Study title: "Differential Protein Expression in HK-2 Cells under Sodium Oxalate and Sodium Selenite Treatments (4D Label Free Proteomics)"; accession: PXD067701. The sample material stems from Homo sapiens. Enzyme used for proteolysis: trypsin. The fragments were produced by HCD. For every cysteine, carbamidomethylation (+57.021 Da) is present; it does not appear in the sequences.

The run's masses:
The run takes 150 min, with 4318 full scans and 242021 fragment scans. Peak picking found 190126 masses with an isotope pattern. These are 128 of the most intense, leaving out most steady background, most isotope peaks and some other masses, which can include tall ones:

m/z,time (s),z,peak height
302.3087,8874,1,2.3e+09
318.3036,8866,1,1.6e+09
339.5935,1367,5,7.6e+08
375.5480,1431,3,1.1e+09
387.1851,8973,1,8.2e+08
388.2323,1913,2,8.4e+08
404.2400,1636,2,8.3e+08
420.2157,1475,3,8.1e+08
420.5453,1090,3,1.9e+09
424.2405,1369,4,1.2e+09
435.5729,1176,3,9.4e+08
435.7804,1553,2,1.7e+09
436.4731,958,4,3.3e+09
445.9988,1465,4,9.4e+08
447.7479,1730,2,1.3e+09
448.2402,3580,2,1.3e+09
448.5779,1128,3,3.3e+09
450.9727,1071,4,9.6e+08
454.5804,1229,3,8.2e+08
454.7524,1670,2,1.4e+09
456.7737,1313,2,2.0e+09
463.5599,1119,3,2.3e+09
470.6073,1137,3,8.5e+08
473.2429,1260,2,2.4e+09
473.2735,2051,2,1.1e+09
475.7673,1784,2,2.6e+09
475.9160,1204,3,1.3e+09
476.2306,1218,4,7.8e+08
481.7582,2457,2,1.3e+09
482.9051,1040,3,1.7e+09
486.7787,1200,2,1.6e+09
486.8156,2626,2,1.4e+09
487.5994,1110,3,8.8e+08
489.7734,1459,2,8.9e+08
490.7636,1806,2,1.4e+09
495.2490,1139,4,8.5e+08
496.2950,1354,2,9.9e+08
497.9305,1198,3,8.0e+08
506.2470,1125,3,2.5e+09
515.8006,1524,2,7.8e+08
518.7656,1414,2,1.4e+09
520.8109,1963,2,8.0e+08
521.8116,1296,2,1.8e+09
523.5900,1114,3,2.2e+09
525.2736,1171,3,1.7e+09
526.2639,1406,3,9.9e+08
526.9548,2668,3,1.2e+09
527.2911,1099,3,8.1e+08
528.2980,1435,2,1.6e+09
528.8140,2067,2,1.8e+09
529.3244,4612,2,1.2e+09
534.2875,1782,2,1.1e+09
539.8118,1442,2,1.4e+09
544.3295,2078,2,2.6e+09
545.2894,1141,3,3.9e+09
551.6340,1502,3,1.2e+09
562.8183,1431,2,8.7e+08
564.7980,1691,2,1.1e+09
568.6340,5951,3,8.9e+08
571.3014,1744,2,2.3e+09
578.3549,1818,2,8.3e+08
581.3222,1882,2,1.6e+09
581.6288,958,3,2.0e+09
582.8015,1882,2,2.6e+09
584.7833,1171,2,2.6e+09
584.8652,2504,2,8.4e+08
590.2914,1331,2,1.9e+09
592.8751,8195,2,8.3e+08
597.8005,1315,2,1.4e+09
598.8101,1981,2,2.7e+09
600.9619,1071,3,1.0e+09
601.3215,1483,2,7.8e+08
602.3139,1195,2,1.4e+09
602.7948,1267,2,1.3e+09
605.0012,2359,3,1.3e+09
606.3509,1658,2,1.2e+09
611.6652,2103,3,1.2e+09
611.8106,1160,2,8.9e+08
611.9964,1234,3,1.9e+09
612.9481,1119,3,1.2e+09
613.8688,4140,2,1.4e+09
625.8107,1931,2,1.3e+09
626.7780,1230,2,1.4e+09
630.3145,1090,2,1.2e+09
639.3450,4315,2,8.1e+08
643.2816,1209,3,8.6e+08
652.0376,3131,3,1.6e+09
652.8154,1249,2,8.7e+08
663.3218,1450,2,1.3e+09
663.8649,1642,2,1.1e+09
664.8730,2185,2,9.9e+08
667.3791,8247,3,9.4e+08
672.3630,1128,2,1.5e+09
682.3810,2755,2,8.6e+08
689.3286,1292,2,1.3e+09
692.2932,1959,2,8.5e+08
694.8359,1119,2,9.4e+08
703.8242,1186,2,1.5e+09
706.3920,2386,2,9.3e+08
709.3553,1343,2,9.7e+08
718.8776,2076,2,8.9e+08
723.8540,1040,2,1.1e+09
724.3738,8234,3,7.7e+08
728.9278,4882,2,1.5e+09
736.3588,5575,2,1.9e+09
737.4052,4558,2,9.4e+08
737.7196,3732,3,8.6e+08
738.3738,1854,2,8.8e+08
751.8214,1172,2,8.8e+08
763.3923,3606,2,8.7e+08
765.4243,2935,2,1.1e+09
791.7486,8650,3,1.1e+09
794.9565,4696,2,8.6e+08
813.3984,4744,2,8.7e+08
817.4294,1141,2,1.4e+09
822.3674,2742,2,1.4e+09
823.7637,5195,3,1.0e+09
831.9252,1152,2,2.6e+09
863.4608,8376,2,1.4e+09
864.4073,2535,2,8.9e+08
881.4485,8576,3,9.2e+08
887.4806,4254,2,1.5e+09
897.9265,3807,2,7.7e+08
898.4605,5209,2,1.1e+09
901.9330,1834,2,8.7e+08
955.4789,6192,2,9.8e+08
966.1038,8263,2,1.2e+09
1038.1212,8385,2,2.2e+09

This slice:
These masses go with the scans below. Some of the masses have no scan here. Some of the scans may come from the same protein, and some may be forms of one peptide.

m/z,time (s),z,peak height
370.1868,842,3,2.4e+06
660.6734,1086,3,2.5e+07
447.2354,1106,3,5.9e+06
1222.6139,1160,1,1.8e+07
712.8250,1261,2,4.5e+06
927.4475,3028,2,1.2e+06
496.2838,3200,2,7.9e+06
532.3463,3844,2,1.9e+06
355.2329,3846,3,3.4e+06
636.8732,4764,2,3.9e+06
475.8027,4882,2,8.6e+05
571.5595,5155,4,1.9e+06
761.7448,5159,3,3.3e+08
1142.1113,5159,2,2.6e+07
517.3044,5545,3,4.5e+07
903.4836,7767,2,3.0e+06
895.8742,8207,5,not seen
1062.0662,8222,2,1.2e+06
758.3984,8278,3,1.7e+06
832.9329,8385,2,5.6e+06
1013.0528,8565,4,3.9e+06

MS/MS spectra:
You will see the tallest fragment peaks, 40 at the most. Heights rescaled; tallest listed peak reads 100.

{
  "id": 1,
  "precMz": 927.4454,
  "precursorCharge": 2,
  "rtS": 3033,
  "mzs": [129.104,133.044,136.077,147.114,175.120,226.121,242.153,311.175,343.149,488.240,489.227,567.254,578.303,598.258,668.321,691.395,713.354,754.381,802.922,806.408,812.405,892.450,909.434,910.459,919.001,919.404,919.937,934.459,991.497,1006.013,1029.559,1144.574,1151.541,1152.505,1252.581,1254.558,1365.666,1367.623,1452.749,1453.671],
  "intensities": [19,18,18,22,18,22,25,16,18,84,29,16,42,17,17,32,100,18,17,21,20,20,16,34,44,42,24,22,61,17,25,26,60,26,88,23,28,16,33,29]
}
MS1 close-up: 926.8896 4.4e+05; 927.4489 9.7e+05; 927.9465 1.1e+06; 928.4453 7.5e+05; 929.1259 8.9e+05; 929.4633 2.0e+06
Sequences that fit:
1. GAICSLTCGGADIGTAMAK - 0.98
Fragment assignments: y1-H2O = 129.10, C(cam) immonium = 133.04, y1 = 147.11, b3 = 242.15, y6 = 578.30, y7 = 691.40, y8 = 806.41, y11 = 991.50, y12 = 1151.54, y13 = 1252.58, y14 = 1365.67

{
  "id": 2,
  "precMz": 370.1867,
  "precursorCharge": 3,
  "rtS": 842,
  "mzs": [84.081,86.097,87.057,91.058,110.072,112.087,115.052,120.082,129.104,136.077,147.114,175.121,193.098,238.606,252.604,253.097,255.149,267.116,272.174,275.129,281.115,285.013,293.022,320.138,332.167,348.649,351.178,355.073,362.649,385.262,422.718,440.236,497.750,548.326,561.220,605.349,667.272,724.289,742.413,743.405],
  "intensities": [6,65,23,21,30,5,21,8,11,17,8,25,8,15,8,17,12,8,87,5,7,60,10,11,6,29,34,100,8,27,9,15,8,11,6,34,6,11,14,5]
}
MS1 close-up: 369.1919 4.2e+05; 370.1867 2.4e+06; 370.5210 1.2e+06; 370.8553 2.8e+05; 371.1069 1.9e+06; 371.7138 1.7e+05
Sequences that fit:
1. FSPDGGYIPR - 0.90
Fragment assignments: L/I immonium = 86.10, R-NH3 immonium = 112.09, F immonium = 120.08, Y immonium = 136.08, y1 = 175.12, y2-NH3 = 255.15, y2 = 272.17, b3 = 332.17, y3 = 385.26, y4 = 548.33, y5 = 605.35, b7 = 724.29

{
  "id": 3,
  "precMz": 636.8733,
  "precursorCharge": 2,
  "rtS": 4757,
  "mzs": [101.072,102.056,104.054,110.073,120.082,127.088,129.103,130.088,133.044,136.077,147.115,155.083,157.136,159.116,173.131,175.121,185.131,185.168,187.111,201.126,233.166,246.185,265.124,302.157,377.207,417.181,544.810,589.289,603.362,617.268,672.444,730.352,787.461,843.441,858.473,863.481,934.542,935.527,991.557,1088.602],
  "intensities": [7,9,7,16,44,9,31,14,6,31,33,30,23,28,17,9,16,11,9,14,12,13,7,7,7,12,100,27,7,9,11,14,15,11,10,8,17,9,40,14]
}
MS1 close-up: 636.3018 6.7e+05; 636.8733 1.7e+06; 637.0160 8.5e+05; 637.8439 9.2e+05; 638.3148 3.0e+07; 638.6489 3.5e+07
Sequences that fit:
1. LAPGFDAELIVK - 0.99
Fragment assignments: E immonium = 102.06, F immonium = 120.08, internal PG-CO = 127.09, y1-H2O = 129.10, y1-NH3 = 130.09, y1 = 147.12, internal PG = 155.08, a2 = 157.14, b2 = 185.13, y2 = 246.19, internal PGFD = 417.18, y10^2+ = 544.81, internal PGFDAE = 617.27, y6 = 672.44, y7 = 787.46, y8 = 934.54, y9 = 991.56, y10 = 1088.60

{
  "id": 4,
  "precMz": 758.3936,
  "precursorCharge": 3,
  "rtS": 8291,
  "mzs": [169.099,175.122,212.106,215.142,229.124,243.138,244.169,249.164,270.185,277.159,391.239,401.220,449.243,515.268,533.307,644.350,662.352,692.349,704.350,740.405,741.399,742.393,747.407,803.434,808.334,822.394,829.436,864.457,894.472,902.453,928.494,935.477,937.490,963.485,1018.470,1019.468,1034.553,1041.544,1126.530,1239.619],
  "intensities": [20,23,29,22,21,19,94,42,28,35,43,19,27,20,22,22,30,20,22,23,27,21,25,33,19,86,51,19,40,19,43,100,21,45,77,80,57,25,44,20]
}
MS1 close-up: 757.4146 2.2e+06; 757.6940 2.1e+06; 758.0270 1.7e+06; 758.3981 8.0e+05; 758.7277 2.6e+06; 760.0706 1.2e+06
Sequences that fit:
1. YIIEQGVCYLVLCEAAFPK - 0.99
Fragment assignments: internal IE-CO = 215.14, internal IE = 243.14, y2 = 244.17, a2 = 249.16, b2 = 277.16, y3 = 391.24, y5 = 533.31, y6-H2O = 644.35, y6 = 662.35, b6 = 704.35, b7 = 803.43, y7 = 822.39, y8 = 935.48, b8 = 963.49, y9 = 1034.55, b9 = 1126.53, b10 = 1239.62

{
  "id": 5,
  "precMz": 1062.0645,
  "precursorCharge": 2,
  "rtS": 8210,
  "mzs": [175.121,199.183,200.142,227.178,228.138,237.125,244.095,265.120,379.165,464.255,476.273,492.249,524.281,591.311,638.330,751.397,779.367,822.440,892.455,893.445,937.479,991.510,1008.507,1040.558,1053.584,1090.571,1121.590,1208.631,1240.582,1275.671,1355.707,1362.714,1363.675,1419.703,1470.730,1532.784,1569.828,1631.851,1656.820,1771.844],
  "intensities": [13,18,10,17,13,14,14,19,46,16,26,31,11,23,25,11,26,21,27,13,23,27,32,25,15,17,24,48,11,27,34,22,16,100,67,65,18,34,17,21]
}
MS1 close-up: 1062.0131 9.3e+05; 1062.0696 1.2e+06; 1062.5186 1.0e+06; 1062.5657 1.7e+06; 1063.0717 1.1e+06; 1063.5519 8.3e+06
Sequences that fit:
1. TYNIVLGSGQVVLGMDMGLR - 0.99
Fragment assignments: y1 = 175.12, internal NI-CO = 200.14, internal NI = 228.14, a2 = 237.13, b2 = 265.12, b3 = 379.17, a4 = 464.26, y4 = 476.27, b4 = 492.25, b5 = 591.31, y12^2+ = 638.33, y7 = 779.37, y8 = 892.46, y9 = 991.51, y10 = 1090.57, y12 = 1275.67, y13 = 1362.71, y14 = 1419.70, b15 = 1532.78, y16 = 1631.85

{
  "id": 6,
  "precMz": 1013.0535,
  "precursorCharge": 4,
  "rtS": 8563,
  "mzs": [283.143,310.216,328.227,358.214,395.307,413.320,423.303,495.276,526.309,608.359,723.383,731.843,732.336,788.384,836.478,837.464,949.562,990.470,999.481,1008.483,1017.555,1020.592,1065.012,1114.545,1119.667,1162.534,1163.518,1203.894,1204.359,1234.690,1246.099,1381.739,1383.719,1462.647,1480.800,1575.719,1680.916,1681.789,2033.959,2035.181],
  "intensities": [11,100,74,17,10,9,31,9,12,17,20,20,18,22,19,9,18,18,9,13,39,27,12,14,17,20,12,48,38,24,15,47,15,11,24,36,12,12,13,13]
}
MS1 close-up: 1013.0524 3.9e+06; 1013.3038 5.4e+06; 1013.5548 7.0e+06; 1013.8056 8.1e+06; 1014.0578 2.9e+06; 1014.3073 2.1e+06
Sequences that fit:
1. IITIPPFLAYGEDGDGKDIPGQASLVFDVALLDLHNPK - 0.90
Fragment assignments: internal PGQ = 283.14, b3-H2O = 310.22, b3 = 328.23, y3 = 358.21, b4-H2O = 423.30, y4 = 495.28, internal PPFLA = 526.31, y5 = 608.36, y6 = 723.38, y7 = 836.48, y8 = 949.56, y19^2+ = 1017.56, y9 = 1020.59, y10 = 1119.67, y11 = 1234.69, y12 = 1381.74, y13 = 1480.80, y15 = 1680.92

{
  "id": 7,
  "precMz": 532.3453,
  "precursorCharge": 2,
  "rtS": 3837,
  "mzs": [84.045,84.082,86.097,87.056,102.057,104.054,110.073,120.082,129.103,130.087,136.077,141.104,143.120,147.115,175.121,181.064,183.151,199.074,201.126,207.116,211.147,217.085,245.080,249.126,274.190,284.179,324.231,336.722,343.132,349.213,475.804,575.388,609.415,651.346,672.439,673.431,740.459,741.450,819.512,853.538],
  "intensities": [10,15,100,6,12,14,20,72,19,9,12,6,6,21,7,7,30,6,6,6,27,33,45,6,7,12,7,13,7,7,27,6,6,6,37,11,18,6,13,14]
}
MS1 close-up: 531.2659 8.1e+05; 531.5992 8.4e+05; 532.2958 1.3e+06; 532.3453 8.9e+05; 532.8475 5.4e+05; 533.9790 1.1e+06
Sequences that fit:
1. LPLMVIIHK - 0.99
Fragment assignments: K-NH3 immonium = 84.08, L/I immonium = 86.10, M immonium = 104.05, H immonium = 110.07, y1-H2O = 129.10, y1-NH3 = 130.09, y1 = 147.12, a2 = 183.15, b2 = 211.15, y2 = 284.18, b3 = 324.23, y8^2+ = 475.80, y5 = 609.42, y6 = 740.46, y7 = 853.54

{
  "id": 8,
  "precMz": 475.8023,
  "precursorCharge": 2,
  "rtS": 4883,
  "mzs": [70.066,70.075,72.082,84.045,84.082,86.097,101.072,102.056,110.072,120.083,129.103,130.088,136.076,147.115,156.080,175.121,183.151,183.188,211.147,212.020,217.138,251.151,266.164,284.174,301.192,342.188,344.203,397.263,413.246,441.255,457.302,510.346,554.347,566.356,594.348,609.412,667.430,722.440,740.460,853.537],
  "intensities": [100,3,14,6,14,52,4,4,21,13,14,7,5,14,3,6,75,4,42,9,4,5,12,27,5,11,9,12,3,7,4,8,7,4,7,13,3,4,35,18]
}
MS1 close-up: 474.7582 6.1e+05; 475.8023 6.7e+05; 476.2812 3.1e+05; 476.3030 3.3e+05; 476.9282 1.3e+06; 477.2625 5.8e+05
Against scan 7, this peptide measures about 113.09 Da lighter. Recurring here: scan 7's y1, y2, y5, y6 and y7. Moved by the same mass: that scan's b3 to 211.15 (b2 here).
Sequences that fit:
1. PLMVIIHK - 0.99
Fragment assignments: P immonium = 70.07, V immonium = 72.08, K-NH3 immonium = 84.08, L/I immonium = 86.10, H immonium = 110.07, y1-H2O = 129.10, y1-NH3 = 130.09, y1 = 147.12, a2 = 183.15, b2 = 211.15, internal IH = 251.15, y2-H2O = 266.16, y2 = 284.17, b3 = 342.19, internal LMV = 344.20, y3 = 397.26, b4 = 441.26, y4 = 510.35, b5 = 554.35, y5 = 609.41, b6 = 667.43, y6 = 740.46, y7 = 853.54

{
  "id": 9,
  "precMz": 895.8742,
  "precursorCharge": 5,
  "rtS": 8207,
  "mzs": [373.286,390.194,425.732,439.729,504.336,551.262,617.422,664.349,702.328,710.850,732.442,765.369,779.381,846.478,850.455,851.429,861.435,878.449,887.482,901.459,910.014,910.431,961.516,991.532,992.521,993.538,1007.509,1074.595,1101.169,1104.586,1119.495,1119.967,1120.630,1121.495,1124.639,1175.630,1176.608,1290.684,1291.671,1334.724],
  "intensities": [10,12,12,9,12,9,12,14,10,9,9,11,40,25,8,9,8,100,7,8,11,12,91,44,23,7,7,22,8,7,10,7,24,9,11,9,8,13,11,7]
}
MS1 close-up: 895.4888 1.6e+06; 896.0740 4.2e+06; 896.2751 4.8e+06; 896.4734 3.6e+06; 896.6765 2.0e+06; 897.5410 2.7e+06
Sequences that fit:
1. LGEHNIDVLEGNEQFINAAKIITHPNFNGNTLDNDIMLIK - 0.90
Fragment assignments: y3 = 373.29, b7^2+ = 390.19, b8^2+ = 439.73, y4 = 504.34, b5 = 551.26, y5 = 617.42, b6 = 664.35, b13-NH3^2+ = 702.33, b13^2+ = 710.85, y6 = 732.44, b7 = 779.38, y7 = 846.48, a8 = 850.46, y15^2+ = 861.44, b8 = 878.45, y16-NH3^2+ = 901.46, y8 = 961.52, b9 = 991.53, y9 = 1074.60

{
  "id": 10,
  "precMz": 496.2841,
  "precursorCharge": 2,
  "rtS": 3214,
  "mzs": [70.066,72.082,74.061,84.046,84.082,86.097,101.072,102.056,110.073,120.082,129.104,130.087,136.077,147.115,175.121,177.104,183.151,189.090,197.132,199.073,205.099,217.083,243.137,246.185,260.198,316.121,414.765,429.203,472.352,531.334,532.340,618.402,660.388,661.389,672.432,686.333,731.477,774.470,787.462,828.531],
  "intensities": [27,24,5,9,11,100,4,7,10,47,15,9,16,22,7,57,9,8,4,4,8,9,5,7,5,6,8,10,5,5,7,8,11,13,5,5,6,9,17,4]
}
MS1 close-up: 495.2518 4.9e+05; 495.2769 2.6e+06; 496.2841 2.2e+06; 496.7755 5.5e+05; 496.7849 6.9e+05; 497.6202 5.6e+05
Against scan 3, the neutral mass is about 281.18 Da lighter. Recurring here: scan 3's y1, y2, y6 and y7.
Sequences that fit:
1. GFDAELIVK - 0.99
Fragment assignments: V immonium = 72.08, E-H2O immonium = 84.05, K-NH3 immonium = 84.08, L/I immonium = 86.10, E immonium = 102.06, F immonium = 120.08, y1-H2O = 129.10, y1-NH3 = 130.09, y1 = 147.12, a2 = 177.10, b2 = 205.10, internal EL = 243.14, y2 = 246.19, internal DAEL = 429.20, y4 = 472.35, y6 = 672.43, y7 = 787.46

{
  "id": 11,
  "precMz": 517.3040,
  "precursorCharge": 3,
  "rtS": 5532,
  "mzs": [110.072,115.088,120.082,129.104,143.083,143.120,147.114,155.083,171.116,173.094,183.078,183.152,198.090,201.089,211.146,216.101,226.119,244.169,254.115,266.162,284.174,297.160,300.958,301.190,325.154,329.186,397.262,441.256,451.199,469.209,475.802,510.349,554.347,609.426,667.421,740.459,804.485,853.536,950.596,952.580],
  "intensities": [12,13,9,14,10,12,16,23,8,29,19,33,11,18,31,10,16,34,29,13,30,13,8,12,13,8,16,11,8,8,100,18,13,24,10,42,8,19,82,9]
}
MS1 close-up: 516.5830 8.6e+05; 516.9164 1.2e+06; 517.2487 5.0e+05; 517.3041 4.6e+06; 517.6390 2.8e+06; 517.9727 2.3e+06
Compared with scan 7, this peptide measures about 486.21 Da heavier. Recurring here: that scan's y1, y2, y5, y6, y7 and y8^2+.
Sequences that fit:
1. EAAASGLPLMVIIHK - 0.99
Fragment assignments: H immonium = 110.07, internal AA-CO = 115.09, y1-H2O = 129.10, internal AA = 143.08, internal GL-CO = 143.12, y1 = 147.11, internal GL = 171.12, a2 = 173.09, b2-H2O = 183.08, internal LP-CO = 183.15, internal ASG-H2O = 198.09, b2 = 201.09, internal LP = 211.15, internal ASG = 216.10, b3-H2O = 254.12, y2-H2O = 266.16, y2 = 284.17, b4-H2O = 325.15, internal ASGL = 329.19, y3 = 397.26, internal PLMV = 441.26, b6-H2O = 469.21, y8^2+ = 475.80, y4 = 510.35, internal PLMVI = 554.35, y5 = 609.43, y6 = 740.46, y7 = 853.54, y8 = 950.60

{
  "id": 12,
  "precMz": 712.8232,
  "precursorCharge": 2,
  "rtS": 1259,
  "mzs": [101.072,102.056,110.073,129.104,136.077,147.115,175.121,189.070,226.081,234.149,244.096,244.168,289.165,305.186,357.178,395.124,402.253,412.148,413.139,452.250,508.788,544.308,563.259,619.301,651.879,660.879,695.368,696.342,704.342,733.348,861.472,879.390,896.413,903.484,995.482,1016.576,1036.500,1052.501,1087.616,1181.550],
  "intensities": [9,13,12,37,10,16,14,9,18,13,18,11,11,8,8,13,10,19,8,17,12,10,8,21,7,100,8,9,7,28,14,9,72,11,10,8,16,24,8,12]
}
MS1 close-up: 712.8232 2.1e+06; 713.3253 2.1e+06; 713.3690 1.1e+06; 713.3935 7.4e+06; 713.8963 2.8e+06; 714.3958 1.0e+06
Sequences that fit:
1. ENEGVYNGSWGGR - 0.99
Fragment assignments: a1 = 102.06, Y immonium = 136.08, y1 = 175.12, b2 = 244.10, y3 = 289.17, b4-H2O = 412.15, b4-NH3 = 413.14, y6 = 619.30, y7 = 733.35, y8-NH3 = 879.39, y8 = 896.41, y9 = 995.48, y10 = 1052.50, y11 = 1181.55

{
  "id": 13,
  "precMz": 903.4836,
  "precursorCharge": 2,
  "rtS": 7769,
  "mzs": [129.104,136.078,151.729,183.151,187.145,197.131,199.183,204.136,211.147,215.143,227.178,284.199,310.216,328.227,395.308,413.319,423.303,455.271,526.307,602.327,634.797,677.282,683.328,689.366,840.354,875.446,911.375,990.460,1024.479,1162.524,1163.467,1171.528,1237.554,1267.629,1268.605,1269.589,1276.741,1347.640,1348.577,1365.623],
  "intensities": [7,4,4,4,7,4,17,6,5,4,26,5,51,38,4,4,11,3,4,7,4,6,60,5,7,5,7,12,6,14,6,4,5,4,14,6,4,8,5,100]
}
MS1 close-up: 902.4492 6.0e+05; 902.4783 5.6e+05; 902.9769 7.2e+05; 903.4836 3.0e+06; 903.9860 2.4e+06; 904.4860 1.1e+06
Sequences that fit:
1. IITIPPFLAYGEDGDGK - 0.99
Fragment assignments: y1-H2O = 129.10, Y immonium = 136.08, internal IP-CO = 183.15, internal IT-CO = 187.15, internal IT-H2O = 197.13, a2 = 199.18, y2 = 204.14, internal IP = 211.15, internal IT = 215.14, b2 = 227.18, b3-H2O = 310.22, b3 = 328.23, b4-H2O = 423.30, internal IPPF = 455.27, internal PPFLA = 526.31, y12^2+ = 634.80, y7 = 677.28, y13^2+ = 683.33, y8 = 840.35, y9 = 911.38, y10 = 1024.48, y11 = 1171.53, y12 = 1268.61, y13-H2O = 1347.64, y13 = 1365.62

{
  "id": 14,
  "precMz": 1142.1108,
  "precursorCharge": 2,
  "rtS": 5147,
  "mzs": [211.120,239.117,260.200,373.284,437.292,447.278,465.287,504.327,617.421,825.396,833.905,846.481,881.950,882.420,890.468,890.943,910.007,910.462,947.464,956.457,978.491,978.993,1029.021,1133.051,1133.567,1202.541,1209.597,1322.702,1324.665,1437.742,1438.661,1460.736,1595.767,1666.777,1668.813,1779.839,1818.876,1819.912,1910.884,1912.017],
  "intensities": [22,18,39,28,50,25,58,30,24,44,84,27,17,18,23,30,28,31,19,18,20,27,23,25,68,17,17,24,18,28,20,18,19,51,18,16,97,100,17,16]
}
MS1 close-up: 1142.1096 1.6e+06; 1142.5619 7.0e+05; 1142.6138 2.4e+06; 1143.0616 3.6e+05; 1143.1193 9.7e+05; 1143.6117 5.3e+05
Relative to scan 9, the neutral mass is about 2192.13 Da lighter. The peaks in common include scan 9's y3, y4, y5 and y7.
Sequences that fit:
1. IITHPNFNGNTLDNDIMLIK - 0.99
Fragment assignments: internal TH-CO = 211.12, internal TH = 239.12, y2 = 260.20, y3 = 373.28, a4 = 437.29, b4-H2O = 447.28, b4 = 465.29, y4 = 504.33, y5 = 617.42, b15-NH3^2+ = 825.40, b15^2+ = 833.91, y7 = 846.48, b17-NH3^2+ = 947.46, y17^2+ = 978.49, y17^2+ 13C = 978.99, y18^2+ = 1029.02, prec-NH3^2+ = 1133.57, b11 = 1209.60, b12 = 1322.70, b13 = 1437.74, y13 = 1460.74, b15 = 1666.78, b16 = 1779.84, y16 = 1818.88, b17 = 1910.88

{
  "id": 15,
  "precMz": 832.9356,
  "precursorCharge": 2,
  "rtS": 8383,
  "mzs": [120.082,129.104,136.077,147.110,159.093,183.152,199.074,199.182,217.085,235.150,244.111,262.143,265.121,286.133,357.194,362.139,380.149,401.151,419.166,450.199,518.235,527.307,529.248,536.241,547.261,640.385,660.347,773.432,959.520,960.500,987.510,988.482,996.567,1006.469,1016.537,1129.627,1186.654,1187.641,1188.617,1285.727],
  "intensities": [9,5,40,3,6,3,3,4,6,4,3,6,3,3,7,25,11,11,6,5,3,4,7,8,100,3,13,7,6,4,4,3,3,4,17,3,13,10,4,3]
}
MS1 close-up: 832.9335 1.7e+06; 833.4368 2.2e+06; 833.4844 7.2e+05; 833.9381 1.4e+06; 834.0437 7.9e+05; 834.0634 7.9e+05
Sequences that fit:
1. DTYVGIGWLIPGMDK - 0.99
Fragment assignments: y1-H2O = 129.10, Y immonium = 136.08, W immonium = 159.09, b2-H2O = 199.07, b2 = 217.09, internal GW = 244.11, y2 = 262.14, internal TY = 265.12, internal IGW = 357.19, b3-H2O = 362.14, b3 = 380.15, internal PGMD = 401.15, b5-H2O = 518.24, y5-H2O = 529.25, b5 = 536.24, y5 = 547.26, y6 = 660.35, y7 = 773.43, y8 = 959.52, b9-H2O = 987.51, y9 = 1016.54, y10 = 1129.63, y11 = 1186.65

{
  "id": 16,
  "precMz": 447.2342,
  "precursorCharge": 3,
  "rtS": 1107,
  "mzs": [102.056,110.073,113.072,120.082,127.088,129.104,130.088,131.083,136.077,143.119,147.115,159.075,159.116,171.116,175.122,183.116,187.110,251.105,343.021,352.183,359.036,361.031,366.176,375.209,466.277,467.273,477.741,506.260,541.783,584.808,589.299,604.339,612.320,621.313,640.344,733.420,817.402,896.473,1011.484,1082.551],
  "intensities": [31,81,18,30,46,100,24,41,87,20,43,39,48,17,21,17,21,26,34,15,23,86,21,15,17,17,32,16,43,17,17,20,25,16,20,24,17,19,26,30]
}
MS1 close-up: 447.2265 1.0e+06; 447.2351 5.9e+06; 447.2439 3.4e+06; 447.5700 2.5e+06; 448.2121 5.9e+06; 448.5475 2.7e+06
Sequences that fit:
1. ASVADYEETVKK - 0.99
Fragment assignments: E immonium = 102.06, y1-H2O = 129.10, y1-NH3 = 130.09, a2 = 131.08, Y immonium = 136.08, y1 = 147.12, b2 = 159.08, y8^2+ = 506.26, y9^2+ = 541.78, y6 = 733.42, y7 = 896.47, y9 = 1082.55

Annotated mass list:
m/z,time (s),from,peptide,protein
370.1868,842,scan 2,FSPDGGYIPR,TXNDC12
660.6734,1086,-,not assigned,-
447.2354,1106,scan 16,ASVADYEETVKK,ALDH7A1
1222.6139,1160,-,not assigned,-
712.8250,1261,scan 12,ENEGVYNGSWGGR,ALDH7A1
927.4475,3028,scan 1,GAICSLTCGGADIGTAMAK,ALDH7A1
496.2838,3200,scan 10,GFDAELIVK,FKBP9 (or a close relative)
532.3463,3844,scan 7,LPLMVIIHK,TXNDC12
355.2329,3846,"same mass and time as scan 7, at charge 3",LPLMVIIHK,TXNDC12
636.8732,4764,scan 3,LAPGFDAELIVK,FKBP9 (or a close relative)
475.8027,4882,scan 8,PLMVIIHK,TXNDC12
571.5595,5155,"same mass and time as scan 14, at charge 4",IITHPNFNGNTLDNDIMLIK,"Trypsin (P00761) of Sus scrofa, a contaminant"
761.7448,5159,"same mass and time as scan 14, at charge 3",IITHPNFNGNTLDNDIMLIK,"Trypsin (P00761) of Sus scrofa, a contaminant"
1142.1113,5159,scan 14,IITHPNFNGNTLDNDIMLIK,"Trypsin (P00761) of Sus scrofa, a contaminant"
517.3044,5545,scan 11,EAAASGLPLMVIIHK,TXNDC12
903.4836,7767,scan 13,IITIPPFLAYGEDGDGK,FKBP9
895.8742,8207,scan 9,LGEHNIDVLEGNEQFINAAKIITHPNFNGNTLDNDIMLIK,"Trypsin (P00761) of Sus scrofa, a contaminant"
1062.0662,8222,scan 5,TYNIVLGSGQVVLGMDMGLR,FKBP9
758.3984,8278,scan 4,YIIEQGVCYLVLCEAAFPK,SEC22B
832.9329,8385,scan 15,DTYVGIGWLIPGMDK,FKBP9
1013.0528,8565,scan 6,IITIPPFLAYGEDGDGKDIPGQASLVFDVALLDLHNPK,FKBP9

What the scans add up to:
- Scans 1, 12 and 16: 3 peptides of Alpha-aminoadipic semialdehyde dehydrogenase (ALDH7A1, P49419). These scans cover residues 50-62, 83-94 and 245-263 of its 539 residues.
- Scans 2, 7, 8 and 11: 4 peptides of Thioredoxin domain-containing protein 12 (TXNDC12, O95881). These scans cover residues 49-63 and 105-114 of its 172 residues.
- Scans 3, 5, 6, 10, 13 and 15: 6 peptides of Peptidyl-prolyl cis-trans isomerase FKBP9 (FKBP9, O95302). These scans cover residues 194-208, 220-257, 415-434 and 528-539 of its 570 residues. 2 of the peptides could also come from a close relative.
- Scans 9 and 14: 2 peptides of Trypsin (P00761, Sus scrofa), a common contaminant. These scans cover residues 58-97 of its 231 residues.